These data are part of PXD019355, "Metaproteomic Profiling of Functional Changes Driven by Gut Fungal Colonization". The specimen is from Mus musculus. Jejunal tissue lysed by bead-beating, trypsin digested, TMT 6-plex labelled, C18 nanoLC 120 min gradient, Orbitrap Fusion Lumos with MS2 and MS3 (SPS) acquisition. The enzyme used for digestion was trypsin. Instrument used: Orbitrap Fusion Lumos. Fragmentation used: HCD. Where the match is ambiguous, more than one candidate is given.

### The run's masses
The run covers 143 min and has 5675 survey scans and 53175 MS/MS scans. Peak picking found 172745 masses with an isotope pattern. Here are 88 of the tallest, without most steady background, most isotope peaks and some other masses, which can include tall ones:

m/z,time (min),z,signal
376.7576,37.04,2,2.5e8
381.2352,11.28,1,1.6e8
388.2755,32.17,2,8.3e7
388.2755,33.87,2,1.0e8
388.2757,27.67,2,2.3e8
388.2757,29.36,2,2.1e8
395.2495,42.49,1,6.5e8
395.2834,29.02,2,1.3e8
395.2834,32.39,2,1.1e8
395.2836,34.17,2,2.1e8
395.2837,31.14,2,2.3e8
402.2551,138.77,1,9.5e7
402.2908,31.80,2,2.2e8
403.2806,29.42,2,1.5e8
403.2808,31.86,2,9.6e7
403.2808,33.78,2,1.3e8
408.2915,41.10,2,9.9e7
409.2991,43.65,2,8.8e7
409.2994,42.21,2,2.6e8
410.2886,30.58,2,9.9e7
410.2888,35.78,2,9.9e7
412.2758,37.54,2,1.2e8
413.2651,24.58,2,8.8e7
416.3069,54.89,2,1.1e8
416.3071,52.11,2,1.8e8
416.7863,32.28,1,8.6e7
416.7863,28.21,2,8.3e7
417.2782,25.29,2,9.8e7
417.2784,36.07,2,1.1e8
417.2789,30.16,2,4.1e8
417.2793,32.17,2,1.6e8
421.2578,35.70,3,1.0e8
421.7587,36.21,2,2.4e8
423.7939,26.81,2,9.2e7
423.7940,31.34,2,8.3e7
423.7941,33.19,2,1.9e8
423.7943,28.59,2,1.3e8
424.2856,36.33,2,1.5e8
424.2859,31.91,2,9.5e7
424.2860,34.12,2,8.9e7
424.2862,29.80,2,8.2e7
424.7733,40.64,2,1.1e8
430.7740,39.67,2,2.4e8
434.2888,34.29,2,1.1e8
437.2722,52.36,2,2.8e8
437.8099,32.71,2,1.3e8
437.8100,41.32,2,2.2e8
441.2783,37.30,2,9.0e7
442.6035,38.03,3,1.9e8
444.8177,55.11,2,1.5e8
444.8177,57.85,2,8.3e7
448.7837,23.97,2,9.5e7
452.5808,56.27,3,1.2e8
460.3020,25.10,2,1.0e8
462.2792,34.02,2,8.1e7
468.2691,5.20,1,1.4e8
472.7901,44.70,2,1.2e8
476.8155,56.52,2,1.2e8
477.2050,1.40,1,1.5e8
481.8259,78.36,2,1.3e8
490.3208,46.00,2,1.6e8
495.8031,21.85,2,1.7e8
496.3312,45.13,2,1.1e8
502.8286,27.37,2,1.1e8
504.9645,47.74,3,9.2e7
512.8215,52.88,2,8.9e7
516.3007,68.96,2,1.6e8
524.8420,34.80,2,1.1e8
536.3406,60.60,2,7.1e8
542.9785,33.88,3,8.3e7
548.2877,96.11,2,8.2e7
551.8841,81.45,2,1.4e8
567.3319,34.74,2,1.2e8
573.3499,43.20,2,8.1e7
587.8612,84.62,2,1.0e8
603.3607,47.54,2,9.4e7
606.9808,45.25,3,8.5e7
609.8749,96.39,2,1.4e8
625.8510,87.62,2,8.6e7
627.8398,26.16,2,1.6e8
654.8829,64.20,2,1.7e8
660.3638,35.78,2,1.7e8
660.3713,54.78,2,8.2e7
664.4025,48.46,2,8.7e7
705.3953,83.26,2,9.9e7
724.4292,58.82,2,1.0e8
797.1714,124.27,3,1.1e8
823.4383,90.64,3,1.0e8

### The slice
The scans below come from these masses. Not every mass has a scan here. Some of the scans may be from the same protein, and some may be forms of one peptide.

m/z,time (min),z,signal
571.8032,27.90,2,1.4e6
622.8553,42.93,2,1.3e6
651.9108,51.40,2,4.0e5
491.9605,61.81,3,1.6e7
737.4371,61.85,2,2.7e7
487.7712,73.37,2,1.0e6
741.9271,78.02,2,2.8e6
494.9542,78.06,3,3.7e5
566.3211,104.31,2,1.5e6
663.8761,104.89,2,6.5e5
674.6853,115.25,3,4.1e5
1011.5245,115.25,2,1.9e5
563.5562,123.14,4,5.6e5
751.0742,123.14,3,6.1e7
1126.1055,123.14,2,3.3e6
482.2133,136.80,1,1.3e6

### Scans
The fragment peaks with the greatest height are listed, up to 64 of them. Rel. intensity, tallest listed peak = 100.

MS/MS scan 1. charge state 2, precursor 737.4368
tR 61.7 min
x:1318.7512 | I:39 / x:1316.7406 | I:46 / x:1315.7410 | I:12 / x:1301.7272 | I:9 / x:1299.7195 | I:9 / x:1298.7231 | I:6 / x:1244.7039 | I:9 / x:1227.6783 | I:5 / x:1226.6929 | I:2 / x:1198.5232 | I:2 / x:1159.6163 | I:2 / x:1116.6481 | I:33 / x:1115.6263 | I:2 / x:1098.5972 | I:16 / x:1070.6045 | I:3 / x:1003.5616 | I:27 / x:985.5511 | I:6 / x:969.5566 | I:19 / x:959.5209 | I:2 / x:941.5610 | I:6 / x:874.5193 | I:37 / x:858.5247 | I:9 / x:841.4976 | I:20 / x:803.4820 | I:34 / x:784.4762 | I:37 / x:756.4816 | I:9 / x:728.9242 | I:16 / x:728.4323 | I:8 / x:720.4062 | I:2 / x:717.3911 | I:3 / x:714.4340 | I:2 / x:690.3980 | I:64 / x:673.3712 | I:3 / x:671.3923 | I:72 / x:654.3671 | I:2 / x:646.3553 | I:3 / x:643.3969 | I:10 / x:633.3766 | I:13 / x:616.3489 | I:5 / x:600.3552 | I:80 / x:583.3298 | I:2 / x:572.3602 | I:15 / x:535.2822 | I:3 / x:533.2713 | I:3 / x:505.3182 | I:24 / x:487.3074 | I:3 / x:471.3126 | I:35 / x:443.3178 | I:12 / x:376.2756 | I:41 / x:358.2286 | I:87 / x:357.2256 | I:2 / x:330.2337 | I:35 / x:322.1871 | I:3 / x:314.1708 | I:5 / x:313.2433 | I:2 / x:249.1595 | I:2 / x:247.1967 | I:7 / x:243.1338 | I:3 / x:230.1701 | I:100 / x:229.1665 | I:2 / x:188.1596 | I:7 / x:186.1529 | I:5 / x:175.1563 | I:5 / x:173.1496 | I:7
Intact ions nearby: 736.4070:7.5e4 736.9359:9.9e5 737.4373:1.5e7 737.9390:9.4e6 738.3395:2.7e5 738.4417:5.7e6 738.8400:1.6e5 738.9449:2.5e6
Peak assignments: 230.17 (whole tag) | 243.13 (internal LE) | 314.17 (internal LEA) | 330.23 (a1) | 358.23 (b1) | 376.28 (y1) | 443.32 (a2) | 471.31 (b2) | 487.31 (y2-H2O) | 505.32 (y2) | 572.36 (a3) | 583.33 (b3-NH3) | 600.36 (b3) | 616.35 (y3-NH3) | 633.38 (y3) | 643.40 (a4) | 654.37 (b4-NH3) | 671.39 (b4) | 673.37 (y4-NH3) | 690.40 (y4) | 728.43 (prec-H2O²⁺) | 728.92 (prec-NH3²⁺) | 756.48 (a5) | 784.48 (b5) | 803.48 (y5) | 841.50 (b6) | 874.52 (y6) | 941.56 (a7) | 969.56 (b7) | 985.55 (y7-H2O) | 1003.56 (y7) | 1070.60 (a8) | 1098.60 (b8) | 1116.65 (y8)
Hits:
#1 [TMT6plex]-QLEALGQEK[TMT6plex] | 0.99
From: Keratin, type II cytoskeletal 8 (Krt8, P11679) (or a close relative)

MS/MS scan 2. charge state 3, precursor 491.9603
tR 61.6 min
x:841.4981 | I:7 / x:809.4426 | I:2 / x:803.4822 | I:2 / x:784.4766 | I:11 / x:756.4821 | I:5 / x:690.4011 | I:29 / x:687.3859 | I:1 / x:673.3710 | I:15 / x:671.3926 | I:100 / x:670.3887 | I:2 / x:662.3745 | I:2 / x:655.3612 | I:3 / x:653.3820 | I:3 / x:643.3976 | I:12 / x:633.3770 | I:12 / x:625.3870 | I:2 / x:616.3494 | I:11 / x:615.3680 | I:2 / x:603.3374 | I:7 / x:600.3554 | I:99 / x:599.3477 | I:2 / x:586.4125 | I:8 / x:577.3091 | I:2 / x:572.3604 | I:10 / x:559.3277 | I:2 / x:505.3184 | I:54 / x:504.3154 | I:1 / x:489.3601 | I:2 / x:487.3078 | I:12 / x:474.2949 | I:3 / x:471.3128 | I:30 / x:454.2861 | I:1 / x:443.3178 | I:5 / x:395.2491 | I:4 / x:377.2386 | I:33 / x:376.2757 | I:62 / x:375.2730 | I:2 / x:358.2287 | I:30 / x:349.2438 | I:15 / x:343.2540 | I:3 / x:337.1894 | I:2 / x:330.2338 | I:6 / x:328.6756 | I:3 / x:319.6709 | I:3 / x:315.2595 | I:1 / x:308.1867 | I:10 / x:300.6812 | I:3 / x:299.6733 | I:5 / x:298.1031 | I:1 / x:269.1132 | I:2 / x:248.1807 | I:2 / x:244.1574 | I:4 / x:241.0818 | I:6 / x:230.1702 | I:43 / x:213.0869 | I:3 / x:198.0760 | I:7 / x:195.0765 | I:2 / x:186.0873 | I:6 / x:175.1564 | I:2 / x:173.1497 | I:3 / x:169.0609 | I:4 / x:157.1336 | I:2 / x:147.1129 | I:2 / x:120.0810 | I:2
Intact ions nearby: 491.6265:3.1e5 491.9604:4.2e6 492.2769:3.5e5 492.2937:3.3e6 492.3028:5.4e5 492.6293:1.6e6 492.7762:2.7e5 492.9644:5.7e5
The same neutral mass as scan 1, at another charge and at about the same time. Shared peaks include scan 1's b4, b5, b6, y1, y2, y3, y4 and y5.
Peak assignments: 186.09 (internal GQ) | 230.17 (whole tag) | 244.16 (y2-H2O²⁺) | 308.19 (y3-H2O²⁺) | 330.23 (a1) | 337.19 (y4-NH3²⁺) | 358.23 (b1) | 376.28 (y1) | 443.32 (a2) | 454.29 (b2-NH3) | 471.31 (b2) | 487.31 (y2-H2O) | 505.32 (y2) | 572.36 (a3) | 600.36 (b3) | 615.37 (y3-H2O) | 616.35 (y3-NH3) | 633.38 (y3) | 643.40 (a4) | 653.38 (b4-H2O) | 671.39 (b4) | 673.37 (y4-NH3) | 690.40 (y4) | 756.48 (a5) | 784.48 (b5) | 803.48 (y5) | 841.50 (b6)
Hits:
#1 [TMT6plex]-QLEALGQEK[TMT6plex] | 0.99
From: Keratin, type II cytoskeletal 8 (Krt8, P11679) (or a close relative)

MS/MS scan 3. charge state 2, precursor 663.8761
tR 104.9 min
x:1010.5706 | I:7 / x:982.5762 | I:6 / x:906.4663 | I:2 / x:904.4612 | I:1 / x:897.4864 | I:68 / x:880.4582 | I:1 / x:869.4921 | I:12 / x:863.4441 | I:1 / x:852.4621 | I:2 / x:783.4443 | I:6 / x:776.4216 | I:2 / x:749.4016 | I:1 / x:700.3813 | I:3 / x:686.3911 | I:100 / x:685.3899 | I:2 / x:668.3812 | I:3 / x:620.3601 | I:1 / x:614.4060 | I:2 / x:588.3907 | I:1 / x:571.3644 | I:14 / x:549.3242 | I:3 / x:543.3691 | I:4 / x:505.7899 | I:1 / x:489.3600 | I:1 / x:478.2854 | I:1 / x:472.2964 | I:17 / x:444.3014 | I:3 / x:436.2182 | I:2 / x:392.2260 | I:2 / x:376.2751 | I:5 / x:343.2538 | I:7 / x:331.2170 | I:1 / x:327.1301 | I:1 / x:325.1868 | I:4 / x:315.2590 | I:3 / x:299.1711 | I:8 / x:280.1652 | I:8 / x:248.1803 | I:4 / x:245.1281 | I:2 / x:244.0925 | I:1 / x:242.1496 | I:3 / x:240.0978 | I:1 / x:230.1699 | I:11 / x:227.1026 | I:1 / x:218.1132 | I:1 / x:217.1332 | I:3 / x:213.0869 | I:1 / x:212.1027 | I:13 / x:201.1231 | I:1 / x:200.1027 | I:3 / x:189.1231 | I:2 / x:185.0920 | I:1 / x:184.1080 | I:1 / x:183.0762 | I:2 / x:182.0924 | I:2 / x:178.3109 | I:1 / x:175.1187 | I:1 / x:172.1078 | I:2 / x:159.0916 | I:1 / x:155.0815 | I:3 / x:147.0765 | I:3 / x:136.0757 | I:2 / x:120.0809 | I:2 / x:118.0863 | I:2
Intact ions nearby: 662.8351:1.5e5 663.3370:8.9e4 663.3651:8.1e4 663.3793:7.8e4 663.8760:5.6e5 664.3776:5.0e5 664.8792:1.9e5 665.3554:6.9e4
Peak assignments: 118.09 (y1) | 172.11 (internal QA-CO) | 184.11 (internal PN-CO) | 185.09 (internal DP-CO) | 189.12 (y2) | 200.10 (internal QA) | 212.10 (internal PN) | 213.09 (internal DP) | 230.17 (whole tag) | 242.15 (internal IQ) | 299.17 (y3-H2O) | 315.26 (a1) | 325.19 (internal PNI) | 327.13 (internal DPN) | 343.25 (b1) | 444.30 (a2) | 472.30 (b2) | 543.37 (a3) | 571.36 (b3) | 668.38 (b4-H2O) | 686.39 (b4) | 783.44 (b5) | 869.49 (a6) | 880.46 (b6-NH3) | 897.49 (b6) | 982.58 (a7) | 1010.57 (b7)
Hits:
#1 [TMT6plex]-LEVDPNIQAV | 0.99
From: Keratin, type II cytoskeletal 8 (Krt8, P11679) (or a close relative)

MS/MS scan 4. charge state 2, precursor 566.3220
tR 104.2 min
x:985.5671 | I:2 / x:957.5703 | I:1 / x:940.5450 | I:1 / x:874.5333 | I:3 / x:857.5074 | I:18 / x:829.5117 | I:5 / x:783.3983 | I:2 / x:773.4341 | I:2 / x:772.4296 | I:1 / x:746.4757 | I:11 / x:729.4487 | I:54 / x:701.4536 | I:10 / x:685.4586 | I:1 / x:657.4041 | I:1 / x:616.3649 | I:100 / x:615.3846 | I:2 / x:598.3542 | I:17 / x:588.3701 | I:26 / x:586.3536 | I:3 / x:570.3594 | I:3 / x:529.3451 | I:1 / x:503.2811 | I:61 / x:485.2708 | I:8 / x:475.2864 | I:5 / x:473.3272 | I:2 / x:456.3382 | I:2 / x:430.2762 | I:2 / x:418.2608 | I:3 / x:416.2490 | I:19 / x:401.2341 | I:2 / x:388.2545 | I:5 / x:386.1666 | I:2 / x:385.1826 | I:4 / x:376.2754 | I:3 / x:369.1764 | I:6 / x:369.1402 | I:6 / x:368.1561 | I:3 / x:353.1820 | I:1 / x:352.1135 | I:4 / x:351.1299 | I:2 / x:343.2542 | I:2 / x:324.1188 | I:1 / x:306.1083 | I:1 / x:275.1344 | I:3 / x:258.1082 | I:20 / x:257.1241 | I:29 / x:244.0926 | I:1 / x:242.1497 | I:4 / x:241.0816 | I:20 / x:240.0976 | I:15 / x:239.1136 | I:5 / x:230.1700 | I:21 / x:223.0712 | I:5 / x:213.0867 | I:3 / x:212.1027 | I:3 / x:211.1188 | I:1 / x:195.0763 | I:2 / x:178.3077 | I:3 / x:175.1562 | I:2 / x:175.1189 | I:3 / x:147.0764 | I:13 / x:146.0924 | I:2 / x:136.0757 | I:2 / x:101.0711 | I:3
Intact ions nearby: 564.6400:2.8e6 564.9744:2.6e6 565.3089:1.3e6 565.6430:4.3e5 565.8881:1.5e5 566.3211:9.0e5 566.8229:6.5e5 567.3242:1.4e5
Peak assignments: 101.07 (Q immonium) | 147.08 (y1) | 230.17 (whole tag) | 242.15 (internal LQ) | 257.12 (y2-H2O) | 258.11 (y2-NH3) | 275.13 (y2) | 385.18 (y3-H2O) | 386.17 (y3-NH3) | 388.25 (a1) | 416.25 (b1) | 475.29 (a2) | 485.27 (b2-H2O) | 503.28 (b2) | 588.37 (a3) | 598.35 (b3-H2O) | 616.36 (b3) | 701.45 (a4) | 729.45 (b4) | 829.51 (a5) | 857.51 (b5) | 957.57 (a6) | 985.57 (b6)
Hits:
#1 [TMT6plex]-WSLLQQQ | 0.99
From: Keratin, type II cytoskeletal 8 (Krt8, P11679) (or a close relative)

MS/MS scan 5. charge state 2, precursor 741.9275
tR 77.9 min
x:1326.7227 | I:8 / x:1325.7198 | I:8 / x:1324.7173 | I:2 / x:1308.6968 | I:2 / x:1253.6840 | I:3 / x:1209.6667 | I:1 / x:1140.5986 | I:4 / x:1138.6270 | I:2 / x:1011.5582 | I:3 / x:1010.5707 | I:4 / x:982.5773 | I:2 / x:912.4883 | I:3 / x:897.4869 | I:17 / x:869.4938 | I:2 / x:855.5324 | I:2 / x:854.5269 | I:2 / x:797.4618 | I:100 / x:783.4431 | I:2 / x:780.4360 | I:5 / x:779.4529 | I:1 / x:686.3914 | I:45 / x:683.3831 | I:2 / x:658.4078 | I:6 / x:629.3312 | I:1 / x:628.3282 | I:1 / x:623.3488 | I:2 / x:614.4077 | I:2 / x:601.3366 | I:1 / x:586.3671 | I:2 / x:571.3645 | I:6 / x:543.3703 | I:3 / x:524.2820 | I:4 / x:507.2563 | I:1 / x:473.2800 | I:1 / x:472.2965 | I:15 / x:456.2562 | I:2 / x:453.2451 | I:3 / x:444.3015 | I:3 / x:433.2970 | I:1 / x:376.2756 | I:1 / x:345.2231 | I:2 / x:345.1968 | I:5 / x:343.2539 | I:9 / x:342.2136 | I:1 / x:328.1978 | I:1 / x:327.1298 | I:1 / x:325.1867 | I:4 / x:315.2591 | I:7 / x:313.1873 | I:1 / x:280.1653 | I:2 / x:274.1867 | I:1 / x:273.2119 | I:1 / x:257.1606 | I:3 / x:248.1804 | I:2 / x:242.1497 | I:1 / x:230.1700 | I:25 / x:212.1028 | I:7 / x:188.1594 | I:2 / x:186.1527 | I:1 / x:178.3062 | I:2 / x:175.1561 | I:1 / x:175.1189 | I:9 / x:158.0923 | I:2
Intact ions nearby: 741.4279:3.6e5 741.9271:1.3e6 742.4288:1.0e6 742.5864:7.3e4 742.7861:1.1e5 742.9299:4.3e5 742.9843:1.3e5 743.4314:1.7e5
Relative to scan 3, this peptide measures about 156.10 Da heavier. Recurring here: scan 3's b1, b2, b3, b4, b5, b6 and b7. Moved by the same mass: scan 3's y1 to 274.19 (y2 here), y2 to 345.22 (y3 here).
Peak assignments: 158.09 (y1-NH3) | 175.12 (y1) | 212.10 (internal PN) | 230.17 (whole tag) | 242.15 (internal IQ) | 257.16 (y2-NH3) | 274.19 (y2) | 313.19 (internal IQA) | 315.26 (a1) | 325.19 (internal PNI) | 327.13 (internal DPN) | 328.20 (y3-NH3) | 343.25 (b1) | 345.22 (y3) | 444.30 (a2) | 453.25 (internal PNIQ) | 456.26 (y4-NH3) | 472.30 (b2) | 473.28 (y4) | 524.28 (internal PNIQA) | 543.37 (a3) | 571.36 (b3) | 586.37 (y5) | 623.35 (internal PNIQAV) | 683.38 (y6-NH3) | 686.39 (b4) | 780.44 (y7-NH3) | 783.44 (b5) | 797.46 (y7) | 869.49 (a6) | 897.49 (b6) | 912.49 (y8) | 982.58 (a7) | 1010.57 (b7) | 1011.56 (y9) | 1138.63 (b8) | 1140.60 (y10) | 1209.67 (b9)
Hits:
#1 [TMT6plex]-LEVDPNIQAVR | 0.99
From: Keratin, type II cytoskeletal 8 (Krt8, P11679) (or a close relative)

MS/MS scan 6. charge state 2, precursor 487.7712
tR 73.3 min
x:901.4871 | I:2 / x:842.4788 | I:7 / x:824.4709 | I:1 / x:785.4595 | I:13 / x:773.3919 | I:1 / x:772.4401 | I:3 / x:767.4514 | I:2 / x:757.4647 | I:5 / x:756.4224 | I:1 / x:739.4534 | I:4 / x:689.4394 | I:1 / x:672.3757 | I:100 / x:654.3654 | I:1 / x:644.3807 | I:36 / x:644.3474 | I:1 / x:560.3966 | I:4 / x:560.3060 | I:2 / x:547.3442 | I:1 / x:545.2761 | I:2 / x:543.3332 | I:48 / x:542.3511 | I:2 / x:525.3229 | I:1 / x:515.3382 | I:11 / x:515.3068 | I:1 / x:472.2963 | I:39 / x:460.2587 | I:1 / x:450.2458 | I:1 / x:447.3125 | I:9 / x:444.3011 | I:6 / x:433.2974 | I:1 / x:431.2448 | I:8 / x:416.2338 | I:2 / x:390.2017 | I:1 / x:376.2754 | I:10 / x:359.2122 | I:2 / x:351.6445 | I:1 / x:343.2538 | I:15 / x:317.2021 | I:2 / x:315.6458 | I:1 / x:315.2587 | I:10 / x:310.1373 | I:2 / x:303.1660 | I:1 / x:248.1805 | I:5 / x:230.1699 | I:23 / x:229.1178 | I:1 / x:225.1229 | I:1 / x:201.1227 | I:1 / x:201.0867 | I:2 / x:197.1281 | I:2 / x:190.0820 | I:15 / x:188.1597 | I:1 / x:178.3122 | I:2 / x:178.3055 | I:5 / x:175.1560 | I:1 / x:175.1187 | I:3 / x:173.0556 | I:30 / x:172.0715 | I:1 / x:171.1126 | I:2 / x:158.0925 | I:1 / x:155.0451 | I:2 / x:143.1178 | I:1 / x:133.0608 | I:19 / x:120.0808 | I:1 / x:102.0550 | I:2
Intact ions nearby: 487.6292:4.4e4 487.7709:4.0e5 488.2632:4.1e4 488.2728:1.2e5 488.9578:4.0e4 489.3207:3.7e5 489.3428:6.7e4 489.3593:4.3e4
Peak assignments: 102.06 (E immonium) | 133.06 (y1) | 143.12 (internal LG-CO) | 171.11 (internal LG) | 172.07 (y2-H2O) | 173.06 (y2-NH3) | 190.08 (y2) | 201.09 (internal EA) | 230.17 (whole tag) | 303.17 (y3) | 315.26 (a1) | 343.25 (b1) | 444.30 (a2) | 472.30 (b2) | 515.34 (a3) | 525.32 (b3-H2O) | 543.33 (b3) | 644.38 (a4) | 654.37 (b4-H2O) | 672.38 (b4) | 757.46 (a5) | 767.45 (b5-H2O) | 785.46 (b5) | 824.47 (b6-H2O) | 842.48 (b6)
Hits:
#1 [TMT6plex]-LEAELGN | 0.99
From: Keratin, type II cytoskeletal 8 (Krt8, P11679) (or a close relative)

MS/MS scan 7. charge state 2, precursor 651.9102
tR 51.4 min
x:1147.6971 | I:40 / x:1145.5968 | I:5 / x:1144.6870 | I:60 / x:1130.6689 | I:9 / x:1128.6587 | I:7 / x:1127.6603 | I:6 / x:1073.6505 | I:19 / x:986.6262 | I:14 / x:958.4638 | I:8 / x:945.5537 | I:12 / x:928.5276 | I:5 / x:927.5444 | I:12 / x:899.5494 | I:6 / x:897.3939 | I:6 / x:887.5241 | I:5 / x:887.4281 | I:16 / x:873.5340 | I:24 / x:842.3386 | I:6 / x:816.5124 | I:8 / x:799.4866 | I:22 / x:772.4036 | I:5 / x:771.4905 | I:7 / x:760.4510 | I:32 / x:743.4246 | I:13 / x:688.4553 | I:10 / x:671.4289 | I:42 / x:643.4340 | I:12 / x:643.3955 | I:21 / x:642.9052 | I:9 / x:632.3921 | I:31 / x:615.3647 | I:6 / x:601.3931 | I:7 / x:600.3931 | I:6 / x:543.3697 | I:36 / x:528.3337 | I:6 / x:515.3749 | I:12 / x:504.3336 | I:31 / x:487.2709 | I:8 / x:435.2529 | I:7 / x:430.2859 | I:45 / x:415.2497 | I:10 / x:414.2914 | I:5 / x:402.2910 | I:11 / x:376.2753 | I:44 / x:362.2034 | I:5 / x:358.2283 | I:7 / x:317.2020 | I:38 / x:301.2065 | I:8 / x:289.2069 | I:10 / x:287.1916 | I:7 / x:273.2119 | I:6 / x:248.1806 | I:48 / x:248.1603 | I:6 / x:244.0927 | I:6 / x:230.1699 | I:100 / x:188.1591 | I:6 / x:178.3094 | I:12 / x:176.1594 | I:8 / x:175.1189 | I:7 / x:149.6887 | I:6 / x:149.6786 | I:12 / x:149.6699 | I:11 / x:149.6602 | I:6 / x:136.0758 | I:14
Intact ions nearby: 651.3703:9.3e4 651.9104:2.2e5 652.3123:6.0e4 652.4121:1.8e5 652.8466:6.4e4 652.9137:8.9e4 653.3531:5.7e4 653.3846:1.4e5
Peak assignments: 230.17 (whole tag) | 289.21 (a1) | 317.20 (b1) | 376.28 (y1) | 402.29 (a2) | 430.29 (b2) | 504.33 (y2) | 515.37 (a3) | 543.37 (b3) | 615.36 (y3-NH3) | 632.39 (y3) | 642.91 (prec-H2O²⁺) | 643.40 (prec-NH3²⁺) | 643.43 (a4) | 671.43 (b4) | 743.42 (y4-NH3) | 760.45 (y4) | 771.49 (a5) | 799.49 (b5) | 873.53 (y5) | 899.55 (a6) | 927.54 (b6) | 986.63 (y6)
Hits:
#1 [TMT6plex]-SLLQQQK[TMT6plex] | 0.99
From: Keratin, type II cytoskeletal 8 (Krt8, P11679) (or a close relative)

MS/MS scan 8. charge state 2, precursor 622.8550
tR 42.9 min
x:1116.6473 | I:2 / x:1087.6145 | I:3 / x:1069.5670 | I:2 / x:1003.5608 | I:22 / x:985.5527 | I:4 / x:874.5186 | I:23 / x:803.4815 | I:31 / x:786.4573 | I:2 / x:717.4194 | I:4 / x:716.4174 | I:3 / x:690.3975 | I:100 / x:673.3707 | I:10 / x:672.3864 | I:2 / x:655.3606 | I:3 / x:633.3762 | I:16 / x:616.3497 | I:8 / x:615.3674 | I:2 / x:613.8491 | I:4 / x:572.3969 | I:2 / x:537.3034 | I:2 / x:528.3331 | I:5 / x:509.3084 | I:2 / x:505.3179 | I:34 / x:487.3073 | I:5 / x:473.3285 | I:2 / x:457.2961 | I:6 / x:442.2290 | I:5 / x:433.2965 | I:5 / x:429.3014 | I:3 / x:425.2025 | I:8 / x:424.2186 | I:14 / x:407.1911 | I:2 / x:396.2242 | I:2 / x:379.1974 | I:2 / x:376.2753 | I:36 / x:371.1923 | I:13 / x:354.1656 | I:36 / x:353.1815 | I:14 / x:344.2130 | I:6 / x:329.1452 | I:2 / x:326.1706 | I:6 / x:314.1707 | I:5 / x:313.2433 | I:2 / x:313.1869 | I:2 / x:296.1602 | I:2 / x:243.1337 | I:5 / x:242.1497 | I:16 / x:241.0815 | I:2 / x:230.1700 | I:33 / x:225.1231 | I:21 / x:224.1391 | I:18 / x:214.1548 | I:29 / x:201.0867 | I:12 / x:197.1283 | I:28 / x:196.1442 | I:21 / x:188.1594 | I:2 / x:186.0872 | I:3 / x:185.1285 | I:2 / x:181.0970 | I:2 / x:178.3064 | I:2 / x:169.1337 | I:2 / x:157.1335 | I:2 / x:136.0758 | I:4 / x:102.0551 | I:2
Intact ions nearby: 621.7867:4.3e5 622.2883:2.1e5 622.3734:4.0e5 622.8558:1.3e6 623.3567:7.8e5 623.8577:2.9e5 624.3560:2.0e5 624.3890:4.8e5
Relative to scan 1, this peptide measures about 229.16 Da lighter. Shared peaks include that scan's y1, y2, y3, y4, y5, y6, y7 and y8. Moved by the same mass: that scan's b2 to 242.15, b3 to 371.19, b4 to 442.23.
Peak assignments: 102.06 (E immonium) | 157.13 (internal AL-CO) | 185.13 (internal AL) | 186.09 (internal GQ) | 201.09 (internal EA) | 214.15 (a2) | 224.14 (b2-H2O) | 225.12 (b2-NH3) | 230.17 (whole tag) | 242.15 (b2) | 243.13 (internal LE) | 296.16 (internal LEA-H2O) | 314.17 (internal LEA) | 353.18 (b3-H2O) | 354.17 (b3-NH3) | 371.19 (b3) | 376.28 (y1) | 424.22 (b4-H2O) | 425.20 (b4-NH3) | 442.23 (b4) | 487.31 (y2-H2O) | 505.32 (y2) | 537.30 (b5-H2O) | 613.85 (prec-H2O²⁺) | 615.37 (y3-H2O) | 616.35 (y3-NH3) | 633.38 (y3) | 672.39 (y4-H2O) | 673.37 (y4-NH3) | 690.40 (y4) | 786.46 (y5-NH3) | 803.48 (y5) | 874.52 (y6) | 985.55 (y7-H2O) | 1003.56 (y7) | 1116.65 (y8)
Hits:
#1 QLEALGQEK[TMT6plex] | 0.99
From: Keratin, type II cytoskeletal 8 (Krt8, P11679) (or a close relative)

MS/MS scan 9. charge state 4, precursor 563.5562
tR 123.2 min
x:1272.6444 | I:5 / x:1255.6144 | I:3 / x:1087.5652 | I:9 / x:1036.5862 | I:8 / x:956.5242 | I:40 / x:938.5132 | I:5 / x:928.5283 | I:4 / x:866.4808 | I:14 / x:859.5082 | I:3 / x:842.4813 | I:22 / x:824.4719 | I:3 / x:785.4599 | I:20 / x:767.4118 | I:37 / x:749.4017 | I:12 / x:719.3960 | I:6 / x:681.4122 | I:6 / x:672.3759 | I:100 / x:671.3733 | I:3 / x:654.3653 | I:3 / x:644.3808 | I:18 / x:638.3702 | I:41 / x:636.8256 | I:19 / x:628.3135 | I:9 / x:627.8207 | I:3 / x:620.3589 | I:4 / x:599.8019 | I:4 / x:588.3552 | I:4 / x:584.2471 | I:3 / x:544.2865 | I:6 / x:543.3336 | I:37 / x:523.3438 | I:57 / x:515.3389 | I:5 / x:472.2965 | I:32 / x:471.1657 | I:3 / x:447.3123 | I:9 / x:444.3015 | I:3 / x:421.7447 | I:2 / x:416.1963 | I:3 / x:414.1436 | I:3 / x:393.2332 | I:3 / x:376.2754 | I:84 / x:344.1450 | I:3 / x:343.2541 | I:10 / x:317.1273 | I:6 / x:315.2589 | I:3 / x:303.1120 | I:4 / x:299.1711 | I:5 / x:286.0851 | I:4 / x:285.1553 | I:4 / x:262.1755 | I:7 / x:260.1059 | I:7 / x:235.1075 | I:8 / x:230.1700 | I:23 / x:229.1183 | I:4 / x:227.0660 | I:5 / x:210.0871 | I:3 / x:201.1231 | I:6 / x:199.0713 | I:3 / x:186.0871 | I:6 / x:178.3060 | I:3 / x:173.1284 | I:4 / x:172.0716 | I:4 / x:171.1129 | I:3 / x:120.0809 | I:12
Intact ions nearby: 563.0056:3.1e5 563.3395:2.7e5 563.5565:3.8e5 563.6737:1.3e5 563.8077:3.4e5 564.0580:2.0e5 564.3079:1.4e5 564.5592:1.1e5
Compared with scan 6, the neutral mass is about 1276.67 Da heavier. Recurring here: that scan's b1, b2, b3, b4, b5 and b6.
Peak assignments: 120.08 (F immonium) | 171.11 (internal LG) | 172.07 (internal GN) | 186.09 (internal QG) | 201.12 (internal VE-CO) | 229.12 (internal VE) | 230.17 (whole tag) | 260.11 (internal MQ) | 262.18 (y2²⁺) | 285.16 (internal LGN) | 299.17 (internal QGL) | 303.11 (internal GNM) | 315.26 (a1) | 317.13 (internal MQG) | 343.25 (b1) | 344.15 (internal VED) | 376.28 (y1) | 416.20 (internal LGNM) | 444.30 (a2) | 472.30 (b2) | 515.34 (a3) | 523.34 (y2) | 543.33 (b3) | 620.36 (y3-H2O) | 638.37 (y3) | 644.38 (a4) | 654.37 (b4-H2O) | 672.38 (b4) | 749.40 (y4-H2O) | 767.41 (y4) | 785.46 (b5) | 824.47 (b6-H2O) | 842.48 (b6) | 866.48 (y5) | 928.53 (a7) | 938.51 (b7-H2O) | 956.52 (b7) | 1036.59 (y7) | 1087.57 (b8) | 1255.61 (b10-NH3) | 1272.64 (b10)
Hits:
#1 [TMT6plex]-LEAELGNMQGLVEDFK[TMT6plex] | 0.99
From: Keratin, type II cytoskeletal 8 (Krt8, P11679) (or a close relative)

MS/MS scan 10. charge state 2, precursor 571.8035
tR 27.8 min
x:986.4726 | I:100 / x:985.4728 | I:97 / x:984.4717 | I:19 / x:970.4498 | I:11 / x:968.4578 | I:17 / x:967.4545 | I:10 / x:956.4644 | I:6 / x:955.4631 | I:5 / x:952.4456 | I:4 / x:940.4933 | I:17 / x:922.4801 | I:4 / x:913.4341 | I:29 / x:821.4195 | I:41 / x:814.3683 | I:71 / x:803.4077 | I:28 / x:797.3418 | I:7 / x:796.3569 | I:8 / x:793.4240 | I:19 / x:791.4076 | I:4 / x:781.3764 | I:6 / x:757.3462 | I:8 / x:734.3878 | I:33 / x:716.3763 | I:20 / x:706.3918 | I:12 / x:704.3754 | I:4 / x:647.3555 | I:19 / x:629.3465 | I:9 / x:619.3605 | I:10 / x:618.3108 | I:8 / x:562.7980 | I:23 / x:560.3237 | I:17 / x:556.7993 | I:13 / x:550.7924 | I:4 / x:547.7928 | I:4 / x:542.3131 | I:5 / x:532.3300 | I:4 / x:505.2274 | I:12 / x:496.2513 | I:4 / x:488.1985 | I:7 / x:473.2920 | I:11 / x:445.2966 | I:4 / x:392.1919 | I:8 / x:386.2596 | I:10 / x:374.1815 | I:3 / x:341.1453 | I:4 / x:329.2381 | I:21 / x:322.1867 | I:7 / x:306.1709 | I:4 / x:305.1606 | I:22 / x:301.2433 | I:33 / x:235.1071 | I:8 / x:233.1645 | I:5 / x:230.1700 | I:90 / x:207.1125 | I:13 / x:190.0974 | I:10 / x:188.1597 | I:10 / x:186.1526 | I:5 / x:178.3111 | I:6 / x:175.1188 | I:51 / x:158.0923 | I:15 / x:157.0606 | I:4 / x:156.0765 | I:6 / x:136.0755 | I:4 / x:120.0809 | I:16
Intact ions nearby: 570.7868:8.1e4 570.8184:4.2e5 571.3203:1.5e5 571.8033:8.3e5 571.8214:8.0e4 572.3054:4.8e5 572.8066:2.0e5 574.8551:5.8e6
Peak assignments: 120.08 (F immonium) | 158.09 (y1-NH3) | 175.12 (y1) | 207.11 (internal SF-CO) | 230.17 (whole tag) | 235.11 (internal SF) | 301.24 (a1) | 305.16 (y2-NH3) | 322.19 (y2) | 329.24 (b1) | 386.26 (b2) | 392.19 (y3-NH3) | 445.30 (a3) | 473.29 (b3) | 496.25 (y4) | 532.33 (a4) | 542.31 (b4-H2O) | 560.32 (b4) | 562.80 (prec-H2O²⁺) | 619.36 (a5) | 629.35 (b5-H2O) | 647.36 (b5) | 706.39 (a6) | 716.38 (b6-H2O) | 734.39 (b6) | 757.35 (y7) | 793.42 (a7) | 796.36 (y8-H2O) | 797.34 (y8-NH3) | 803.41 (b7-H2O) | 814.37 (y8) | 821.42 (b7)
Hits:
#1 [TMT6plex]-VGSSSSSFR | 0.99
From: Keratin, type II cytoskeletal 8 (Krt8, P11679) (or a close relative)

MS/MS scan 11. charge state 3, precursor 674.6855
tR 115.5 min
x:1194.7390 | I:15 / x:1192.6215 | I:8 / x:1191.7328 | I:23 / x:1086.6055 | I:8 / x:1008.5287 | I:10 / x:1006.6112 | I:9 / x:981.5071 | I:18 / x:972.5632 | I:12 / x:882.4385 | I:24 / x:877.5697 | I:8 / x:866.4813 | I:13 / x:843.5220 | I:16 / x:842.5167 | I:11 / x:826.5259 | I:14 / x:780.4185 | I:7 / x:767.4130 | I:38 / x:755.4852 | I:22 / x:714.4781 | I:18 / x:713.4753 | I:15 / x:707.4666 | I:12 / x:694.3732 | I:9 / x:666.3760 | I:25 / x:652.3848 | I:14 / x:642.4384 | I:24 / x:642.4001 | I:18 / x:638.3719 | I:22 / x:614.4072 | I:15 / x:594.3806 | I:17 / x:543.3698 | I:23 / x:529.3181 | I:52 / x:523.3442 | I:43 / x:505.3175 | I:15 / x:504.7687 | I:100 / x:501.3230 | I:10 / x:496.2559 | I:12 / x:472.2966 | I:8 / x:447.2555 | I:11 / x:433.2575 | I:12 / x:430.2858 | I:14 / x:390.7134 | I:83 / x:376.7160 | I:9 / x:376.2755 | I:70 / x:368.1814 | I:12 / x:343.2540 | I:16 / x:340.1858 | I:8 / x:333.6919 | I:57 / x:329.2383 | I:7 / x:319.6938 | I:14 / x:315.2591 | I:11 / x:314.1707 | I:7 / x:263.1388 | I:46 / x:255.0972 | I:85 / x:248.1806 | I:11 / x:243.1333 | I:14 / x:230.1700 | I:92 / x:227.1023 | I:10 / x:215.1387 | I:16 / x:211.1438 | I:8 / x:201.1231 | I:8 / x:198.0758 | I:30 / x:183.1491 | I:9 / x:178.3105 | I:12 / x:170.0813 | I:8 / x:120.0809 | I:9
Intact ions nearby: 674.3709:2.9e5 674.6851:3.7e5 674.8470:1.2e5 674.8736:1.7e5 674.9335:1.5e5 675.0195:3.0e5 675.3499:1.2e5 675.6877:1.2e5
Against scan 9, this peptide measures about 229.16 Da lighter. The peaks in common include that scan's y1, y2, y3, y4 and y5. Moved by the same mass: scan 9's b2 to 243.13, b3 to 314.17.
Peak assignments: 120.08 (F immonium) | 215.14 (a2) | 230.17 (whole tag) | 243.13 (b2) | 314.17 (b3) | 376.28 (y1) | 523.34 (y2) | 638.37 (y3) | 767.41 (y4) | 866.48 (y5)
Hits:
#1 LEAELGNMQGLVEDFK[TMT6plex] | 0.90
From: Keratin, type II cytoskeletal 8 (Krt8, P11679) (or a close relative)

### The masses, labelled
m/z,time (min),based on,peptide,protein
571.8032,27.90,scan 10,[TMT6plex]-VGSSSSSFR,Krt8 (or a close relative)
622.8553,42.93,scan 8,QLEALGQEK[TMT6plex],Krt8 (or a close relative)
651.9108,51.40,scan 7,[TMT6plex]-SLLQQQK[TMT6plex],Krt8 (or a close relative)
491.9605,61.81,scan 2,[TMT6plex]-QLEALGQEK[TMT6plex],Krt8 (or a close relative)
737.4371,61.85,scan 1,[TMT6plex]-QLEALGQEK[TMT6plex],Krt8 (or a close relative)
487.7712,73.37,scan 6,[TMT6plex]-LEAELGN,Krt8 (or a close relative)
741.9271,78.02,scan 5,[TMT6plex]-LEVDPNIQAVR,Krt8 (or a close relative)
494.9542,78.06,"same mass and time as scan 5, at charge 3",[TMT6plex]-LEVDPNIQAVR,Krt8 (or a close relative)
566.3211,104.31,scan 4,[TMT6plex]-WSLLQQQ,Krt8 (or a close relative)
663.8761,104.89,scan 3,[TMT6plex]-LEVDPNIQAV,Krt8 (or a close relative)
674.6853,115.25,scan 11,LEAELGNMQGLVEDFK[TMT6plex],Krt8 (or a close relative)
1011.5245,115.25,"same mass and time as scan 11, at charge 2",LEAELGNMQGLVEDFK[TMT6plex],Krt8 (or a close relative)
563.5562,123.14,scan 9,[TMT6plex]-LEAELGNMQGLVEDFK[TMT6plex],Krt8 (or a close relative)
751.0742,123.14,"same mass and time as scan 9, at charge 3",[TMT6plex]-LEAELGNMQGLVEDFK[TMT6plex],Krt8 (or a close relative)
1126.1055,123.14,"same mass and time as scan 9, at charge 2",[TMT6plex]-LEAELGNMQGLVEDFK[TMT6plex],Krt8 (or a close relative)
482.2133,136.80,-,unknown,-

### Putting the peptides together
- Scans 1, 2, 3, 4, 5, 6, 7, 8, 9, 10 and 11: 8 peptides of Keratin, type II cytoskeletal 8 (Krt8, P11679). These scans cover residues 41-49, 84-94, 129-136, 156-164 and 167-182 of its 490 residues. 1 of the peptides could also come from a close relative.